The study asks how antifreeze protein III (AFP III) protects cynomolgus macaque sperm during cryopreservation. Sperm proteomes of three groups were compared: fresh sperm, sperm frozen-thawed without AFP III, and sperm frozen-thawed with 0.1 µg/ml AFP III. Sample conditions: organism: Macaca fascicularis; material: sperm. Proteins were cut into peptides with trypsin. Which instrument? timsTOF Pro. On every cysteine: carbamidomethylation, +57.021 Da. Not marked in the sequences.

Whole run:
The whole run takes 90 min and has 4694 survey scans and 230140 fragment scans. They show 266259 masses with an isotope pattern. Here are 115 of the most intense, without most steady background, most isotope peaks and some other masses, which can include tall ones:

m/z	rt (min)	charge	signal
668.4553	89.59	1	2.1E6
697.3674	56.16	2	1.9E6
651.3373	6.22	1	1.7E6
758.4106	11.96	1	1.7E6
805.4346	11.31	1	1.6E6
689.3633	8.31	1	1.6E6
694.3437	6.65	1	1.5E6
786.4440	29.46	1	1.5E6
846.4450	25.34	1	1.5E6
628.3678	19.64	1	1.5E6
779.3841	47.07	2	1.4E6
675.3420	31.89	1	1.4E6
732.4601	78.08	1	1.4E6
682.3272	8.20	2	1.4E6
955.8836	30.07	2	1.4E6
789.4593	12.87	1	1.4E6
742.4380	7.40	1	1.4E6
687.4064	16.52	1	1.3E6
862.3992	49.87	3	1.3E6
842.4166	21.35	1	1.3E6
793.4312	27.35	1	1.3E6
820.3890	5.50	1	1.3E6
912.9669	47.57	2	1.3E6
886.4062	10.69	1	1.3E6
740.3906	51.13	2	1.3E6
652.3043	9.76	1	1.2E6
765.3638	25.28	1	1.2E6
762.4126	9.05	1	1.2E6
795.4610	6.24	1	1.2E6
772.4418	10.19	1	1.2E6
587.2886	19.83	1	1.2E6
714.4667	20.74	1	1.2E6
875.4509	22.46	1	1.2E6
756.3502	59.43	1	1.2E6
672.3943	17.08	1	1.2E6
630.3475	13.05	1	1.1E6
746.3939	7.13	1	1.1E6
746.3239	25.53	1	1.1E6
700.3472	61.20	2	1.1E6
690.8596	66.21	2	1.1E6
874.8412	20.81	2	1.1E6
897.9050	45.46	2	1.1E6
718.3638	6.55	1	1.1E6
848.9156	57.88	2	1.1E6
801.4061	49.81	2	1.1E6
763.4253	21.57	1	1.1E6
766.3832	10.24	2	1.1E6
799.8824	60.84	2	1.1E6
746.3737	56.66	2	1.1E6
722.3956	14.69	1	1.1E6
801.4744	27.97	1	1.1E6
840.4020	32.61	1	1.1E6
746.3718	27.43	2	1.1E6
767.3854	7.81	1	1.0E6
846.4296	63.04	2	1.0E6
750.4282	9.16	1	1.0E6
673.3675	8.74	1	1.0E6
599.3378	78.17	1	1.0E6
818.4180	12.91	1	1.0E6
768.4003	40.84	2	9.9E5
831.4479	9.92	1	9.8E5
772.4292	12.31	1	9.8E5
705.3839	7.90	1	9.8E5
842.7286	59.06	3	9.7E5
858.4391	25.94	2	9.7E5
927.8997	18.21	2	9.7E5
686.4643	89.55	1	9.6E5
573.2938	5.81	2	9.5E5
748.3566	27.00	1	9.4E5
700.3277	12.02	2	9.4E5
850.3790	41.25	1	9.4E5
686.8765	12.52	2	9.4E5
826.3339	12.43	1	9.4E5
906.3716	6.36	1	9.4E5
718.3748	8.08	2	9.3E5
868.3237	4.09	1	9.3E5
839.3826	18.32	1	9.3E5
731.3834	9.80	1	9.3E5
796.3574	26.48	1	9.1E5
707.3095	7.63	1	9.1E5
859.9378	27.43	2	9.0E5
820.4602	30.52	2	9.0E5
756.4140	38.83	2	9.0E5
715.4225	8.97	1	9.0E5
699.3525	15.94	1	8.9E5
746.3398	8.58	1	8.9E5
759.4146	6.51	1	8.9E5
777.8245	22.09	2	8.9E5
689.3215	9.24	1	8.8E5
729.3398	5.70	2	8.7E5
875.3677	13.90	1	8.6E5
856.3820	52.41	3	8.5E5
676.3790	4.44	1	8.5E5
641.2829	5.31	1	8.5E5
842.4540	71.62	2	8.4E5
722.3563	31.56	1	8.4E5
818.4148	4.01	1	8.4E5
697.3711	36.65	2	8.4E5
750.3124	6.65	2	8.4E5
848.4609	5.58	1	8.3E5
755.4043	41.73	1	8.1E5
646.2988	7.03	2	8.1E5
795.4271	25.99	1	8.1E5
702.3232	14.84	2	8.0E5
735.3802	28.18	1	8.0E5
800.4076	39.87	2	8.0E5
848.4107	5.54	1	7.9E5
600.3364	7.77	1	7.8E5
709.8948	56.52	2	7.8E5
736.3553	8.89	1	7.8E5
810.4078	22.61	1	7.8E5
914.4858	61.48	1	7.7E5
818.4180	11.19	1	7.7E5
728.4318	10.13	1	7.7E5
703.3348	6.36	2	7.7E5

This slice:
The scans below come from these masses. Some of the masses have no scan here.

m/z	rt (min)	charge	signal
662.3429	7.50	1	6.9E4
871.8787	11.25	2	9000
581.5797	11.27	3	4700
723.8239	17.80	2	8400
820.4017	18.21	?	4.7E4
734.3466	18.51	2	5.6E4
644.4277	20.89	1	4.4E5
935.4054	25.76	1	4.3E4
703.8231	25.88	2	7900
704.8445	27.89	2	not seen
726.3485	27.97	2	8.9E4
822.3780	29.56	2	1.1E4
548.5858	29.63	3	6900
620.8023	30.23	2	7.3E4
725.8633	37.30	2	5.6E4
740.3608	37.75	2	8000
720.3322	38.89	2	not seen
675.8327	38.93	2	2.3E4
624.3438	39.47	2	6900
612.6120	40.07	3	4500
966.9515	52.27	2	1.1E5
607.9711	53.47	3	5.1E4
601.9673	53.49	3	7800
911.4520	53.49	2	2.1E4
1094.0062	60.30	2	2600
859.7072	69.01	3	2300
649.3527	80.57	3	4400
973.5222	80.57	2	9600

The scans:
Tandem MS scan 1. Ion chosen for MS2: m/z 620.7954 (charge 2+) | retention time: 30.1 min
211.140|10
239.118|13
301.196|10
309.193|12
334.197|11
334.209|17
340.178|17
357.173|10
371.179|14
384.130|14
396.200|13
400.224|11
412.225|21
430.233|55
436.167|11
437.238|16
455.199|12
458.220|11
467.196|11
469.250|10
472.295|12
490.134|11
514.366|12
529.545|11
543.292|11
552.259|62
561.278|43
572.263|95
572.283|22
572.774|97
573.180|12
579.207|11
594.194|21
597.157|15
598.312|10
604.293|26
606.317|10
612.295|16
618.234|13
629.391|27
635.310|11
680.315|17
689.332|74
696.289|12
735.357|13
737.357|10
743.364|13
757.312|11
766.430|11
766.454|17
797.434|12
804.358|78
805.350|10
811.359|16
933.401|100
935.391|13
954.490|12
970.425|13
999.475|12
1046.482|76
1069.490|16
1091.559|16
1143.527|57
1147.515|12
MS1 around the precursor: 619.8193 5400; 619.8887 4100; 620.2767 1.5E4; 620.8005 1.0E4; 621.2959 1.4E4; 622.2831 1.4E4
Peptide: PPLEDGAMPSAR
P(correct): 99%
Could also be: -
Fragment matches: 211.140 (int(PL)); 412.225 (y4-H2O+); 430.233 (y4+); 437.238 (b4+); 467.196 (y9++); 552.259 (b5+); 561.278 (y5+); 572.283 (y11++); 612.295 (parent-NH3++); 680.315 (b7+); 689.332 (y7+); 804.358 (y8+); 811.359 (b8+); 933.401 (y9+); 1046.482 (y10+); 1143.527 (y11+)

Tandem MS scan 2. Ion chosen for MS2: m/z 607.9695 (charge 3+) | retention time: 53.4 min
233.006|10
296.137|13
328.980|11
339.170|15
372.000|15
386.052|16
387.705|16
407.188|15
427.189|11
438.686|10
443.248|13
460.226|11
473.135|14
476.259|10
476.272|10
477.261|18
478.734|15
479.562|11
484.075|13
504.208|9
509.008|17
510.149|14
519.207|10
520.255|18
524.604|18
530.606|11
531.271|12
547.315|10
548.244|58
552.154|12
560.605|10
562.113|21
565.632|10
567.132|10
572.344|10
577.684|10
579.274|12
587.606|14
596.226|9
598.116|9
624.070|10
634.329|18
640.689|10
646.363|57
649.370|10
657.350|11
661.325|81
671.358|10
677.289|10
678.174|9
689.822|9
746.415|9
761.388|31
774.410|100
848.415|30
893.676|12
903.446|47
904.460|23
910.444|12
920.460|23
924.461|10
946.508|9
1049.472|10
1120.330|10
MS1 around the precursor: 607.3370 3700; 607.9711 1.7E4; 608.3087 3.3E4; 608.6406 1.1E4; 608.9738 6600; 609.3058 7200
Peptide: RFDEILEASDGIMVAR
P(correct): 99%
Could also be: -
Fragment matches: 387.705 (b6++); 460.226 (y9++); 476.259 (y4+); 478.734 (b8-H2O++); 531.271 (b9++); 548.244 (b4+); 646.363 (y6+); 661.325 (b5+); 746.415 (a6+); 761.388 (y7+); 774.410 (b6+); 848.415 (y8+); 903.446 (b7+)

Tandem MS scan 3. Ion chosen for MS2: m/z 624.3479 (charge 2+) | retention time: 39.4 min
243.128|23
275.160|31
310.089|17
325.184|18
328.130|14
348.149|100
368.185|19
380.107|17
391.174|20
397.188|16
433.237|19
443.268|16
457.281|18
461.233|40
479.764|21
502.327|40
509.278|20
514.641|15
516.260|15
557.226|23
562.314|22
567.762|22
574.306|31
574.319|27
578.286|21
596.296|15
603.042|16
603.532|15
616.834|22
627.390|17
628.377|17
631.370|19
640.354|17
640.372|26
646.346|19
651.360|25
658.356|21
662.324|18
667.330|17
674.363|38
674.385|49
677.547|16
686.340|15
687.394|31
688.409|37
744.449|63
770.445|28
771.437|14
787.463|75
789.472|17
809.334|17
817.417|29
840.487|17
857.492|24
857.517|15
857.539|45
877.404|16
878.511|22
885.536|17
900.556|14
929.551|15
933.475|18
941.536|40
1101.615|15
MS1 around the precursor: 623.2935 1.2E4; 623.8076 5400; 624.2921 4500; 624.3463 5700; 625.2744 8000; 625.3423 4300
Peptide: FAEIIEKNLK(+43.01)
P(correct): 15%
Could also be: FAEIIEK(+43.01)NLK 10%
The fragments leave the site open.
Fragment matches for the leading candidate: 348.149 (b3+); 461.233 (b4+); 574.319 (b5+); 674.385 (y5+); 770.445 (y6-NH3+); 787.463 (y6+); 900.556 (y7+)

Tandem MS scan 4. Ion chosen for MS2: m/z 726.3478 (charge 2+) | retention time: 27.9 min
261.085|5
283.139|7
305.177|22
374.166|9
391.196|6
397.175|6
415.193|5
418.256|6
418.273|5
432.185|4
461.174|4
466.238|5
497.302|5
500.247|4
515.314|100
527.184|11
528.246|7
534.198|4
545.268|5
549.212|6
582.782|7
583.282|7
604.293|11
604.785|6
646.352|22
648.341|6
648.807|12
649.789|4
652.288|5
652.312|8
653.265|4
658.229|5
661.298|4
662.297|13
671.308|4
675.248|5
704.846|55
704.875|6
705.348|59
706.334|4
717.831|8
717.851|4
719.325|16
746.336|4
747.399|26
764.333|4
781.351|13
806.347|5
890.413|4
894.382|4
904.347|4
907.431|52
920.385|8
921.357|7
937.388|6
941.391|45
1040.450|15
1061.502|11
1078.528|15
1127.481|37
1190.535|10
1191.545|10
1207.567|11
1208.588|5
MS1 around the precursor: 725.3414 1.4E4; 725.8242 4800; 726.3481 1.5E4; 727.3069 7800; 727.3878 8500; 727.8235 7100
Peptide: unidentified

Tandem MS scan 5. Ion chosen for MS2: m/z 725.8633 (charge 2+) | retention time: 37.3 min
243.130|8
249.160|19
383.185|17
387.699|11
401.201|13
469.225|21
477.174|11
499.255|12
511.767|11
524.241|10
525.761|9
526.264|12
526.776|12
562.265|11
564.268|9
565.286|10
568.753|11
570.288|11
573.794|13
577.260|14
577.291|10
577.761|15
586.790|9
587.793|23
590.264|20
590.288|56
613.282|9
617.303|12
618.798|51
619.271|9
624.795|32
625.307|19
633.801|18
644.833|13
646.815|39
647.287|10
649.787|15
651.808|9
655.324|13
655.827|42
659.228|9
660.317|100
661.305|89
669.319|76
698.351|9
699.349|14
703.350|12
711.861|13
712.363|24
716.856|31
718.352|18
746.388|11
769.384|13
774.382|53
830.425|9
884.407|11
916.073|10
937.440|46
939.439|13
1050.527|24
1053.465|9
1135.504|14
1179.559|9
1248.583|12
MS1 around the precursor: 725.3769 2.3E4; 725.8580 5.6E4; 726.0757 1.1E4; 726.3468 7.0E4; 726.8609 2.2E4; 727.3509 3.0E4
Peptide: none found

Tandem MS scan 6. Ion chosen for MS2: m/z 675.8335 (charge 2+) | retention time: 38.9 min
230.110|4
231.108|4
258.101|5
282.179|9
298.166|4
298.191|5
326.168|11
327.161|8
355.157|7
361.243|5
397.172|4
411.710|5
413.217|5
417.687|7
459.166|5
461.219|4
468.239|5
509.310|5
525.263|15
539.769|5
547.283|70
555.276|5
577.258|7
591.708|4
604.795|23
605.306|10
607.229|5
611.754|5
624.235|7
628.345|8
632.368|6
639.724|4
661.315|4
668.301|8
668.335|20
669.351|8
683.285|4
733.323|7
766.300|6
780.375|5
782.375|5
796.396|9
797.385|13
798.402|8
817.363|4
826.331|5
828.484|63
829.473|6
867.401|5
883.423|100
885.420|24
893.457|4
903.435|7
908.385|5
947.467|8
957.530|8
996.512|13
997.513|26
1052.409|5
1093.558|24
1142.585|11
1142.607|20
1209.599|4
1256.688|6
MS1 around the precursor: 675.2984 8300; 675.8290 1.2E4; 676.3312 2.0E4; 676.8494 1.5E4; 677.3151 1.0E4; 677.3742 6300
Peptide: AADPISQCFTLK
P(correct): 99%
Could also be: -
Fragment matches: 230.110 (a3+); 258.101 (b3+); 326.168 (int(DPI)); 327.161 (a4+); 355.157 (b4+); 361.243 (y3+); 468.239 (b5+); 547.283 (y9++); 555.276 (b6+); 604.795 (y10++); 668.335 (y5+); 733.323 (int(PISQCF)); 796.396 (y6+); 826.331 (b8-NH3+); 883.423 (y7+); 996.512 (y8+); 1093.558 (y9+)

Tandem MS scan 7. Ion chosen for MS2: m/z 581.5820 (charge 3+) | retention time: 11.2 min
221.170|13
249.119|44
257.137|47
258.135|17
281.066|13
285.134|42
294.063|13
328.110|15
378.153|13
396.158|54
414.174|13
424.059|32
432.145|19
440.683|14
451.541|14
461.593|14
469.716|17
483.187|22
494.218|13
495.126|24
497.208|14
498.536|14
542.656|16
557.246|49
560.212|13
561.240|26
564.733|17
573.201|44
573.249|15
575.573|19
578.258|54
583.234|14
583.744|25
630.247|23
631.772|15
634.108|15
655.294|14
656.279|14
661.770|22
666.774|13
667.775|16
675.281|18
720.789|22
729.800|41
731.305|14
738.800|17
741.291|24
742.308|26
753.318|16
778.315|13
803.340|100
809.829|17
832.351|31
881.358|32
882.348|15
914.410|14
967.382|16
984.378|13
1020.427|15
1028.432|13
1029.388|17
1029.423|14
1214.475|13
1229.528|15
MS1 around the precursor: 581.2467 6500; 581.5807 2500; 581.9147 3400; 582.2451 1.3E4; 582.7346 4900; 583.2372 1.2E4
Peptide: HFETDTYRDPSCSK
P(correct): 99%
Could also be: -
Fragment matches: 257.137 (a2+); 285.134 (b2+); 396.158 (b3-H2O+); 414.174 (b3+); 497.208 (b4-H2O+); 557.246 (y9++); 561.240 (y5-NH3+); 575.573 (parent-H2O+++); 578.258 (y5+); 583.234 (b9++); 630.247 (b5+); 631.772 (b10++); 656.279 (y11-H2O++); 666.774 (b11-NH3++); 675.281 (b11++); 720.789 (y12-H2O++); 729.800 (y12++); 731.305 (b6+); 803.340 (y13++); 832.351 (y7-NH3+)

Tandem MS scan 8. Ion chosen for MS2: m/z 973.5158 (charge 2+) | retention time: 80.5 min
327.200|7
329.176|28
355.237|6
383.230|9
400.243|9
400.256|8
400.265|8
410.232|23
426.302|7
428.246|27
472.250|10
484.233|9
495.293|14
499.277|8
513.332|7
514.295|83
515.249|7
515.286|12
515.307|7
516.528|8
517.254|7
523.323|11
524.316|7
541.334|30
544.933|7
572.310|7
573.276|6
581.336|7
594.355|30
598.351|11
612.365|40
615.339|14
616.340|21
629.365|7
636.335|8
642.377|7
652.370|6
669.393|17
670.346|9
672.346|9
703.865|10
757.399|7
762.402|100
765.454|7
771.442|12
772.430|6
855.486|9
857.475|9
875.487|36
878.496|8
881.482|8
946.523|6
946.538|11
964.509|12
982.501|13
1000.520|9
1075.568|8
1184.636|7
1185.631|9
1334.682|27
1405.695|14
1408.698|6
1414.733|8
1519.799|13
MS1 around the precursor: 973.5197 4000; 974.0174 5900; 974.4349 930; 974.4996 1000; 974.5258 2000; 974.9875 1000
Peptide: SVAAVLAGTTEAIFTPLER
P(correct): 90%
Could also be: -
Fragment matches: 329.176 (b4+); 410.232 (b5-H2O+); 428.246 (b5+); 513.332 (a6+); 514.295 (y4+); 523.323 (b6-H2O+); 541.334 (b6+); 594.355 (b7-H2O+); 612.365 (b7+); 615.339 (y5+); 669.393 (b8+); 762.402 (y6+); 857.475 (y7-H2O+); 875.487 (y7+); 946.538 (y8+); 964.509 (parent-H2O++); 982.501 (b11-H2O+); 1000.520 (b11+); 1075.568 (y9+); 1184.636 (b13+); 1185.631 (b13+ isotope); 1334.682 (y12+); 1405.695 (y13+); 1414.733 (b15-H2O+)

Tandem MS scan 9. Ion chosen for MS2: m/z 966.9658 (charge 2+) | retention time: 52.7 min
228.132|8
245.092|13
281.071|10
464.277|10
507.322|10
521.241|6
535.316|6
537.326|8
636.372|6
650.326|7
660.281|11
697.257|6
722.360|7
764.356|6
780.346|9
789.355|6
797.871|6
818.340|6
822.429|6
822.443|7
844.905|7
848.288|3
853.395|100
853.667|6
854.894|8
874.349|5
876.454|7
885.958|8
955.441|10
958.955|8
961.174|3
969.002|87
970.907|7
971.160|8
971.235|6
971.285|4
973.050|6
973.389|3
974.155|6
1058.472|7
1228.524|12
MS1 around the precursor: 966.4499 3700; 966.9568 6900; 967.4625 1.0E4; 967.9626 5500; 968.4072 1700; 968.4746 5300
Peptide: NLPPLTADFAEDKDVCK
P(correct): 60%
Could also be: -
Fragment matches: 228.132 (b2+); 507.322 (a5+); 521.241 (y4+); 535.316 (b5+); 636.372 (b6+); 764.356 (y6+); 822.429 (b8+); 844.905 (y15-NH3++); 853.395 (y15++)

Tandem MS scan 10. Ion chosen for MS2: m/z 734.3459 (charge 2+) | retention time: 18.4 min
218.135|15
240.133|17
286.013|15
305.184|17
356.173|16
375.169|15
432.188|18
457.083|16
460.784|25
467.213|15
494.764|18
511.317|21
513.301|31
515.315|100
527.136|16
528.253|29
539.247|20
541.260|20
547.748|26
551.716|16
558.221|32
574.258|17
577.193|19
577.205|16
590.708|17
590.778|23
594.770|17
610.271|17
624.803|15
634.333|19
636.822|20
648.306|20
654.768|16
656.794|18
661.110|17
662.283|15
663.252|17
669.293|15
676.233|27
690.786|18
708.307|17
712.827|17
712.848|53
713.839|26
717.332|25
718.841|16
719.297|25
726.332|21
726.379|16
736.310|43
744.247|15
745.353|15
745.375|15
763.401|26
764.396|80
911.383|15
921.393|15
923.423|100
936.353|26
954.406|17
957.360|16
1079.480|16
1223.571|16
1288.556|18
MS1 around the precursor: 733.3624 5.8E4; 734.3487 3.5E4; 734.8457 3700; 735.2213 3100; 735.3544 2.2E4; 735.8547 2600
Peptide: IMEK(+43.01)CTM(+15.99)PLTGK
P(correct): 40%
Could also be: -
Fragment matches: 305.184 (y3+); 432.188 (int(MEK(+43.01))); 515.315 (y5+); 528.253 (b4-NH3+); 539.247 (y9-NH3++); 669.293 (y11-NH3++); 763.401 (y7+); 923.423 (y8+); 936.353 (b7-NH3+); 1223.571 (y10+)

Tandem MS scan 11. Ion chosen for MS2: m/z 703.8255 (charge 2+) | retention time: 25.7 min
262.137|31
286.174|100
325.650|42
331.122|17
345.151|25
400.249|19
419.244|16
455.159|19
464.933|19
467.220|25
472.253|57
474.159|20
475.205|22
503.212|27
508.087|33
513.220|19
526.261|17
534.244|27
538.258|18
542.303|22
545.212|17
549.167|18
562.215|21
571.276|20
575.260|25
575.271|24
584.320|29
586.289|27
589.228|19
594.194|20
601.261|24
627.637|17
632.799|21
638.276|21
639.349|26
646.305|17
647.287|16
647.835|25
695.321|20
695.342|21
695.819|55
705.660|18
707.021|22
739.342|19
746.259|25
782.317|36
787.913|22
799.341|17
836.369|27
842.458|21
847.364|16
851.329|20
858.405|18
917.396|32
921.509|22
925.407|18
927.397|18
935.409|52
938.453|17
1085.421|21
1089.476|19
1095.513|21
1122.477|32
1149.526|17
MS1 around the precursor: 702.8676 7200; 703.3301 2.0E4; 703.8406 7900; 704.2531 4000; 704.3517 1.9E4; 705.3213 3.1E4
Peptide: WASSQHTHWPGI
P(correct): 30%
Could also be: -
Fragment matches: 286.174 (y3+); 345.151 (b3+); 472.253 (y4+); 575.271 (y10++); 601.261 (b10-NH3++); 638.276 (b11++); 695.321 (parent-NH3++); 917.396 (b8-H2O+); 935.409 (b8+); 1149.526 (y10+)

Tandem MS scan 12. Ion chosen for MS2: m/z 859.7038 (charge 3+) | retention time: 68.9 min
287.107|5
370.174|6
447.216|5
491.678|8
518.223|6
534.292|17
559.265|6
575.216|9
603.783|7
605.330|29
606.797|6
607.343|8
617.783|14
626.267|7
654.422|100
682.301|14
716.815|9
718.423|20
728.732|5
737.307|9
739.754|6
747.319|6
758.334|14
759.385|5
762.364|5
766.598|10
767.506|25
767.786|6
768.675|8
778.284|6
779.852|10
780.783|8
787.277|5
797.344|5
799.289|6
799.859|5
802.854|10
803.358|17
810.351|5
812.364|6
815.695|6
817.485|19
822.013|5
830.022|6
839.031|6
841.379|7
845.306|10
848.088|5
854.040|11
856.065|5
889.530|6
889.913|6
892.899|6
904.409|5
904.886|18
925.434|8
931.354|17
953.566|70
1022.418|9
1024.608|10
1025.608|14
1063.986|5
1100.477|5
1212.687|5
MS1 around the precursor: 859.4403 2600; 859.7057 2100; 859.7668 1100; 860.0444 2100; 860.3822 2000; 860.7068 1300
Peptide: TSDM(+15.99)GGYATCHDFTEAVIAALPHP
P(correct): 90%
Could also be: -
Fragment matches: 534.292 (y5+); 605.330 (y6+); 718.423 (y7+); 759.385 (y14++); 780.783 (b14++); 799.289 (b8+); 817.485 (y8+); 845.306 (b15++); 854.040 (parent-NH3+++); 889.913 (y16++); 925.434 (y17++); 1022.418 (b19++); 1063.986 (y20++)
Probably co-isolated: TFSHELSDFGLESTAGEIPVVAIR (3+), giving 654.422 (y6+); 767.506 (y7+); 953.566 (y9+); 1024.608 (y10+); 1212.687 (y12+)

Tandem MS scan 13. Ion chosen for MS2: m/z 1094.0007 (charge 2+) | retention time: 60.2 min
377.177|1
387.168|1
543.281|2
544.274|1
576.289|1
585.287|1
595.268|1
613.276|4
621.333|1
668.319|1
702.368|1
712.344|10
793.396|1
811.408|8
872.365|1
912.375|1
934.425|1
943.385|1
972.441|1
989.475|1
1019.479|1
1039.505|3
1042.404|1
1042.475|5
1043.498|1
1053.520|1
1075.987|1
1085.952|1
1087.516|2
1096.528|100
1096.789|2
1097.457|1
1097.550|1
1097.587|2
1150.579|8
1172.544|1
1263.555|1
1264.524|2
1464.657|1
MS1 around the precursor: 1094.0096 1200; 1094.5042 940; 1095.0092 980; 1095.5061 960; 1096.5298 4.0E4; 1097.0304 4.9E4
Peptide: ATFAGLYSLDMGEEGDQAIAK
P(correct): 90%
Could also be: -
Fragment matches: 702.368 (y7+); 793.396 (b8-H2O+); 811.408 (b8+); 934.425 (y18++); 1039.505 (b10+); 1263.555 (y12+)

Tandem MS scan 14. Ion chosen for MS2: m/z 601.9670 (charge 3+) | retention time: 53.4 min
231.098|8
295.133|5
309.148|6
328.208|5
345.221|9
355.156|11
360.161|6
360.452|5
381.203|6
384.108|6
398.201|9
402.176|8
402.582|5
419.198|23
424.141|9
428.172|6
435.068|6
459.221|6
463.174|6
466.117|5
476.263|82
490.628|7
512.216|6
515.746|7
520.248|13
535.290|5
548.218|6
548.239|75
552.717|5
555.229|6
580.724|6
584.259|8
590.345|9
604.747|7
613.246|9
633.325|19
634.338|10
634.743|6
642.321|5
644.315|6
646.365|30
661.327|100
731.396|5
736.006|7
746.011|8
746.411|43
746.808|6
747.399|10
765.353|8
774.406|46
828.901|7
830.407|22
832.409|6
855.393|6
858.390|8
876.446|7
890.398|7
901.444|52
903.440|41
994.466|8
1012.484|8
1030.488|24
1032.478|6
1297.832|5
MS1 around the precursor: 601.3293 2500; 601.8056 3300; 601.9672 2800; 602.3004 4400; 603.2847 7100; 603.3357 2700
Peptide: RFDEILEAS(-18.01)DGIMVAR
P(correct): 50%
Could also be: RFDEILEASD(-18.01)GIMVAR 40%
The fragments leave the site open.
Fragment matches for the leading candidate: 345.221 (y3+); 355.156 (int(S(-18.01)DGI)); 381.203 (y7++); 402.176 (b3-NH3+); 419.198 (b3+); 476.263 (y4+); 515.746 (y10++); 520.248 (a4+); 548.239 (b4+); 633.325 (a5+); 646.365 (y6+); 661.327 (b5+); 746.411 (a6+); 774.406 (b6+); 830.407 (y8+); 901.444 (y9+); 903.440 (b7+); 1012.484 (y10-H2O+); 1030.488 (y10+)

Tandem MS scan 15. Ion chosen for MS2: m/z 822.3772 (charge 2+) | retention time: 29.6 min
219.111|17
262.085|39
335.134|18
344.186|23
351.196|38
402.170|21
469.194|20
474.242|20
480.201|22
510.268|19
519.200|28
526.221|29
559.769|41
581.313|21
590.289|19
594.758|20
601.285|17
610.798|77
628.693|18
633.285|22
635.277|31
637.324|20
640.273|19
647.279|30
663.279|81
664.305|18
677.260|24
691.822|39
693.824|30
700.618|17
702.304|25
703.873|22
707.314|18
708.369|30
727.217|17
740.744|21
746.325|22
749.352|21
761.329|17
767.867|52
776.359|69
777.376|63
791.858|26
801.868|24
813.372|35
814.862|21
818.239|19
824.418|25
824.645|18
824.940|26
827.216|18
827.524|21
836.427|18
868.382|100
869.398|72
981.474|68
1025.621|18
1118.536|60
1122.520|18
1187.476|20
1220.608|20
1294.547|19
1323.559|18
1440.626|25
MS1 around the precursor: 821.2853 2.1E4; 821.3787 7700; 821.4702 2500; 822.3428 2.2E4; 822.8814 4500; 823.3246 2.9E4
Peptide: FNYTHICAGASAFGK
P(correct): 99%
Could also be: -
Fragment matches: 351.196 (y3+); 402.170 (int(YTH)); 526.221 (b4+); 559.769 (y11++); 601.285 (y12-H2O++); 637.324 (y7+); 647.279 (b12++); 663.279 (b5+); 691.822 (y13++); 708.369 (y8+); 776.359 (b6+); 813.372 (parent-H2O++); 868.382 (y9+); 981.474 (y10+); 1118.536 (y11+); 1440.626 (b13+)

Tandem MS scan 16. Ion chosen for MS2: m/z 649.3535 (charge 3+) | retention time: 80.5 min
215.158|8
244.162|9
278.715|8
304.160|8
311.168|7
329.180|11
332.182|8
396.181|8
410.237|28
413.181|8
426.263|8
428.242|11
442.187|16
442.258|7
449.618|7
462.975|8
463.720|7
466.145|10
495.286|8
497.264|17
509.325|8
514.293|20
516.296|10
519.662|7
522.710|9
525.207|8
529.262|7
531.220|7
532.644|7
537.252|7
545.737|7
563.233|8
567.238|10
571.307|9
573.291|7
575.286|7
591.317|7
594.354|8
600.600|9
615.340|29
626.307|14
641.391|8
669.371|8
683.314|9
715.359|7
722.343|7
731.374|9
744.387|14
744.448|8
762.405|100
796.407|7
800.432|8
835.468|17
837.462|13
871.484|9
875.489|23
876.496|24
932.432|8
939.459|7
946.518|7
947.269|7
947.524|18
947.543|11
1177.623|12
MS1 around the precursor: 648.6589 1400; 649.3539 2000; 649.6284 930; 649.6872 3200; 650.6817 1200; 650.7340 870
Same neutral mass as scan 8, at another charge and at about the same time. Recurring here: that scan's b4+, b5+, y4+, y5+, y6+, y7+ and y8+.
Peptide: SVAAVLAGTTEAIFTPLER
P(correct): 90%
Could also be: -
Fragment matches: 304.160 (y2+); 311.168 (b4-H2O+); 329.180 (b4+); 410.237 (b5-H2O+); 428.242 (b5+); 497.264 (y4-NH3+); 514.293 (y4+); 594.354 (b7-H2O+); 615.340 (y5+); 744.387 (y6-H2O+); 762.405 (y6+); 800.432 (y15-H2O++); 871.484 (b10+); 875.489 (y7+); 876.496 (y7+ isotope); 946.518 (y8+)

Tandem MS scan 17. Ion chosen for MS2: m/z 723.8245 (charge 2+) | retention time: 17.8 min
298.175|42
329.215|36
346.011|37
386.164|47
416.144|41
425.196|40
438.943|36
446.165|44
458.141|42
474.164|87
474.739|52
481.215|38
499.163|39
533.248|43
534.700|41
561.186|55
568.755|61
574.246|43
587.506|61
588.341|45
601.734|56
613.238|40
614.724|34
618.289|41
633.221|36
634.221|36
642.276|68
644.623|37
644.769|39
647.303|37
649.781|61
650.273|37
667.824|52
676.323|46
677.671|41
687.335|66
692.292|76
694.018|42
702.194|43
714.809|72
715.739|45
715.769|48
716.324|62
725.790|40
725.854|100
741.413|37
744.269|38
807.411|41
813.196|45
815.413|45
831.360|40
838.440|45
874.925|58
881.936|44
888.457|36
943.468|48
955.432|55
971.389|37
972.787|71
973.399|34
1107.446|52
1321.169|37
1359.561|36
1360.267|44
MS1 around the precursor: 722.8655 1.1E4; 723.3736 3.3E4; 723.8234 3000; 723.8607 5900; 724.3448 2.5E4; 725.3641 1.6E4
Peptide: none found

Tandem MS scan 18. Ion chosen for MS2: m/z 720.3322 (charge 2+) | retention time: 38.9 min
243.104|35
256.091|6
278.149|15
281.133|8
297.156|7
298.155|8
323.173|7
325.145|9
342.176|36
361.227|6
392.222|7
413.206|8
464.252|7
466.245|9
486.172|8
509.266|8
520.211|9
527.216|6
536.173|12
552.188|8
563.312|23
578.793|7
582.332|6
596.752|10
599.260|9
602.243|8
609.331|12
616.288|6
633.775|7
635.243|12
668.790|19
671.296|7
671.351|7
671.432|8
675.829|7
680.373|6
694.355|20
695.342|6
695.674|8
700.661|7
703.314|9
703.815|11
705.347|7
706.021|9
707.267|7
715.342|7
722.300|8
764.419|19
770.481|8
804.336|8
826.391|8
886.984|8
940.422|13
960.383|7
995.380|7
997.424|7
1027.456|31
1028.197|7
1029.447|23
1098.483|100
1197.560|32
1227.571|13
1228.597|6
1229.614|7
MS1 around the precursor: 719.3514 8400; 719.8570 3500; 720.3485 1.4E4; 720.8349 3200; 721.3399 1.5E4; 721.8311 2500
Peptide: NQVASDMMVSVMK
P(correct): 99%
Could also be: -
Fragment matches: 243.104 (b2+); 278.149 (y2+); 325.145 (b3-NH3+); 342.176 (b3+); 413.206 (y7++); 464.252 (y4+); 563.312 (y5+); 694.355 (y6+); 940.422 (y8+); 1027.456 (y9+); 1098.483 (y10+); 1197.560 (y11+)

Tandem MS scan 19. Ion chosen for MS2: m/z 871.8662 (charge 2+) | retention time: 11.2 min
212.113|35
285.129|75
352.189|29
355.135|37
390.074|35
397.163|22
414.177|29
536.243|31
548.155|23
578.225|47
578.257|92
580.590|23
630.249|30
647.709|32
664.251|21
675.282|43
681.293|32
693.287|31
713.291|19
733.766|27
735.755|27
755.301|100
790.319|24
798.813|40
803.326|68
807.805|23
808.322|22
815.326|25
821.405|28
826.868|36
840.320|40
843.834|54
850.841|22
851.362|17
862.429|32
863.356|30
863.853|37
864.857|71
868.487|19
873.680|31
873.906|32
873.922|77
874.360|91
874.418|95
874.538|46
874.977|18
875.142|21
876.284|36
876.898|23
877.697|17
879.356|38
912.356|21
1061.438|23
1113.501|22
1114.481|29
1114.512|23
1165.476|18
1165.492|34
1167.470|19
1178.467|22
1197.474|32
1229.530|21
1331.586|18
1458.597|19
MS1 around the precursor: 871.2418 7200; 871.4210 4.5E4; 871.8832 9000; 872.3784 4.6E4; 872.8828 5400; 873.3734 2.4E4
Same neutral mass as scan 7, in a different charge state and at about the same time. Shared peaks include scan 7's b2+, b3+, b5+, b11++, y5+ and y13++.
Peptide: HFETDTYRDPSCSK
P(correct): 99%
Could also be: -
Fragment matches: 285.129 (b2+); 414.177 (b3+); 536.243 (int(DTYR)); 578.257 (y5+); 630.249 (b5+); 675.282 (b11++); 693.287 (y6+); 713.291 (b6-H2O+); 755.301 (b12++); 790.319 (b13-NH3++); 798.813 (b13++); 803.326 (y13++); 863.356 (parent-NH3++); 863.853 (parent-NH3++ isotope); 1113.501 (y9+); 1114.512 (y9+ isotope); 1165.492 (b9+); 1331.586 (b11-H2O+); 1458.597 (y12+)

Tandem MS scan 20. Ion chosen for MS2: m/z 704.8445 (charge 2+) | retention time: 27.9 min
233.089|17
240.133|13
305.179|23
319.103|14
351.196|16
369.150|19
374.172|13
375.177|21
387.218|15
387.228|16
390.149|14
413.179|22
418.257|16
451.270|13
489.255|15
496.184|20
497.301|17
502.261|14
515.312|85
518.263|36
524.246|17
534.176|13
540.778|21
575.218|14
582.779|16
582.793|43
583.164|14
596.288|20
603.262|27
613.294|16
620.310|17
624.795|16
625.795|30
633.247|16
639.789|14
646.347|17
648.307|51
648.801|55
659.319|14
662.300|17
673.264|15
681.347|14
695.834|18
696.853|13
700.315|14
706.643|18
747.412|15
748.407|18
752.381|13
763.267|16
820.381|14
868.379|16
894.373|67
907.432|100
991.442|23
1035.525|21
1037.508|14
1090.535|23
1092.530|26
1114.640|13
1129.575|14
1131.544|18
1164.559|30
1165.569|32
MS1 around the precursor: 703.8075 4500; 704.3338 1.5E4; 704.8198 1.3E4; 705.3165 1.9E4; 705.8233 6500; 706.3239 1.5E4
Peptide: IMEKCTMPLTGK
P(correct): 99%
Could also be: -
Fragment matches: 305.179 (y3+); 374.172 (b3+); 418.257 (y4+); 497.301 (y5-H2O+); 502.261 (b4+); 515.312 (y5+); 518.263 (y9++); 582.793 (y10++); 639.789 (y11-NH3++); 646.347 (y6+); 648.307 (y11++); 662.300 (b5+); 695.834 (parent-H2O++); 747.412 (y7+); 894.373 (b7+); 907.432 (y8+); 991.442 (b8+); 1035.525 (y9+); 1164.559 (y10+); 1165.569 (y10+ isotope)

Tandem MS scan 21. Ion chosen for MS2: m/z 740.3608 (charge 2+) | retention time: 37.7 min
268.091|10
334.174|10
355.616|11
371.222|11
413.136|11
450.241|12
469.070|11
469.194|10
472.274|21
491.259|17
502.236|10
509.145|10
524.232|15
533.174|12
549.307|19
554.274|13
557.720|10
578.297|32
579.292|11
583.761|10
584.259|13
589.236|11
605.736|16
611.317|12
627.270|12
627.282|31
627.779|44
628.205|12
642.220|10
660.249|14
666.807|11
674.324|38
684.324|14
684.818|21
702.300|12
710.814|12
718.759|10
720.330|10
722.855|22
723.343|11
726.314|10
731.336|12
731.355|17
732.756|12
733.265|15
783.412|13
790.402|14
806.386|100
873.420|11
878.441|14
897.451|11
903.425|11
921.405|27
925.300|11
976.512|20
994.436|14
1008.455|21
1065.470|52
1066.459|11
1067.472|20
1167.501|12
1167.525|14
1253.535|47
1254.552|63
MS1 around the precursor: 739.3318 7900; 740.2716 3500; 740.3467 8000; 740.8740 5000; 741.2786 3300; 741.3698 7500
Peptide: ILSTGSDPMGAFQR
P(correct): 99%
Could also be: -
Fragment matches: 450.241 (y3+); 472.274 (b5+); 524.232 (y10-H2O++); 578.297 (y5+); 583.761 (y11++); 584.259 (y11++ isotope); 627.282 (y12++); 627.779 (y12++ isotope); 674.324 (b7+); 731.355 (parent-H2O++); 806.386 (y7+); 903.425 (y8-H2O+); 921.405 (y8+); 1008.455 (y9+); 1065.470 (y10+); 1253.535 (y12+)

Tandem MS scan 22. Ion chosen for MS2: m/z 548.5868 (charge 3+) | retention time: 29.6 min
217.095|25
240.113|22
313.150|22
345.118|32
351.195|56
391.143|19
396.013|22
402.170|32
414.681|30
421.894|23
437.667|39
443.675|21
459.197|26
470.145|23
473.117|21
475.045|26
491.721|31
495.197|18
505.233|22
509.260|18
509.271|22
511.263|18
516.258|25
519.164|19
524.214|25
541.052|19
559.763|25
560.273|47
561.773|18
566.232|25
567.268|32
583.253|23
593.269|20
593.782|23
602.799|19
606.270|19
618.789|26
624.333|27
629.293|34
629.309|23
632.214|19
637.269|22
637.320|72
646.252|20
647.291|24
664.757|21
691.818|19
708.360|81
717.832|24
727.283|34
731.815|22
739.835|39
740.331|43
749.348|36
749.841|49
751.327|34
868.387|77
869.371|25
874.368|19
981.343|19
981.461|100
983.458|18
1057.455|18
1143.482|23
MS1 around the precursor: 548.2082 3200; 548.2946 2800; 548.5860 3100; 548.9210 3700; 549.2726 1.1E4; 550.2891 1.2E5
The same neutral mass as scan 15, in a different charge state and at about the same time. Recurring here: scan 15's b12++, y3+, y7+, y8+, y9+, y10+, y11++ and y13++.
Peptide: FNYTHICAGASAFGK
P(correct): 99%
Could also be: -
Fragment matches: 351.195 (y3+); 402.170 (int(YTH)); 509.271 (y5+); 524.214 (b9-NH3++); 559.763 (y11++); 637.320 (y7+); 646.252 (b5-NH3+); 647.291 (b12++); 691.818 (y13++); 708.360 (y8+); 739.835 (y14-H2O++); 740.331 (b14-H2O++); 868.387 (y9+); 981.461 (y10+)

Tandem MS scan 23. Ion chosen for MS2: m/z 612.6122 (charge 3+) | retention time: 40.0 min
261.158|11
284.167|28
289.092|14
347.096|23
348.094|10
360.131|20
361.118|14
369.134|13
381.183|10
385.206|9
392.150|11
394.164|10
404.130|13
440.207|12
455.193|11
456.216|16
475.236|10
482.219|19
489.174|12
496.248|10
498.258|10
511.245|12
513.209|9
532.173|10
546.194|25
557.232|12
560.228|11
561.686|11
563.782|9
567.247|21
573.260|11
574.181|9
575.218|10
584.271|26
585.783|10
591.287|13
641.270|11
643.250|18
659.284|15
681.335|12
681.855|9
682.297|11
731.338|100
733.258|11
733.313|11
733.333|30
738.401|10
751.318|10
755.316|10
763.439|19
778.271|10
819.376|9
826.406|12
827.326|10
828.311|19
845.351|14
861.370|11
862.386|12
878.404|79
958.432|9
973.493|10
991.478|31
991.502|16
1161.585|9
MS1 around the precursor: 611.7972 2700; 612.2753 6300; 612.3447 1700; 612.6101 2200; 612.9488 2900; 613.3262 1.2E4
Peptide: GECQAEGILFFQGDHK
P(correct): 99%
Could also be: -
Fragment matches: 261.158 (int(LF)); 284.167 (y2+); 289.092 (int(CQ)); 347.096 (b3+); 360.131 (int(CQA)); 381.183 (y3-H2O+); 456.216 (y4+); 489.174 (int(ECQA)); 496.248 (y8++); 546.194 (b5+); 567.247 (y5-NH3+); 584.271 (y5+); 681.335 (y12++); 731.338 (y6+); 827.326 (b8-H2O+); 828.311 (b8-NH3+); 845.351 (b8+); 861.370 (y7-NH3+); 878.404 (y7+); 958.432 (b9+); 973.493 (y8-H2O+); 991.502 (y8+); 1161.585 (y10+)

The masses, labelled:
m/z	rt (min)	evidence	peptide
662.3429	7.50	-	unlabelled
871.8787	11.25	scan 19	HFETDTYRDPSCSK
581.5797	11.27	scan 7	HFETDTYRDPSCSK
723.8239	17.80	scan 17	unlabelled
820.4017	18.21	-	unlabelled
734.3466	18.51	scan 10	IMEK(+43.01)CTM(+15.99)PLTGK (only a guess)
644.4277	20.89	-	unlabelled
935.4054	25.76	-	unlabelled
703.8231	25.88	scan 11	WASSQHTHWPGI (only a guess)
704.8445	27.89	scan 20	IMEKCTMPLTGK
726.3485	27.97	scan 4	unlabelled
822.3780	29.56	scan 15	FNYTHICAGASAFGK
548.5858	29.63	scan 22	FNYTHICAGASAFGK
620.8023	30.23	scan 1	PPLEDGAMPSAR
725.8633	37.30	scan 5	unlabelled
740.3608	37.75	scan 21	ILSTGSDPMGAFQR
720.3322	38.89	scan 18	NQVASDMMVSVMK
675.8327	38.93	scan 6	AADPISQCFTLK
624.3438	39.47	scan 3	FAEIIEKNLK(+43.01) (only a guess)
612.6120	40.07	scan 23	GECQAEGILFFQGDHK
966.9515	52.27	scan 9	NLPPLTADFAEDKDVCK (uncertain)
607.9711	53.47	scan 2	RFDEILEASDGIMVAR
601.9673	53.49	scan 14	RFDEILEAS(-18.01)DGIMVAR (site uncertain)
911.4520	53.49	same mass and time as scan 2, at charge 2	RFDEILEASDGIMVAR
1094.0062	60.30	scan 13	ATFAGLYSLDMGEEGDQAIAK
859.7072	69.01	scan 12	TSDM(+15.99)GGYATCHDFTEAVIAALPHP
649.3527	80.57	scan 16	SVAAVLAGTTEAIFTPLER
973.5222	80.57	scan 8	SVAAVLAGTTEAIFTPLER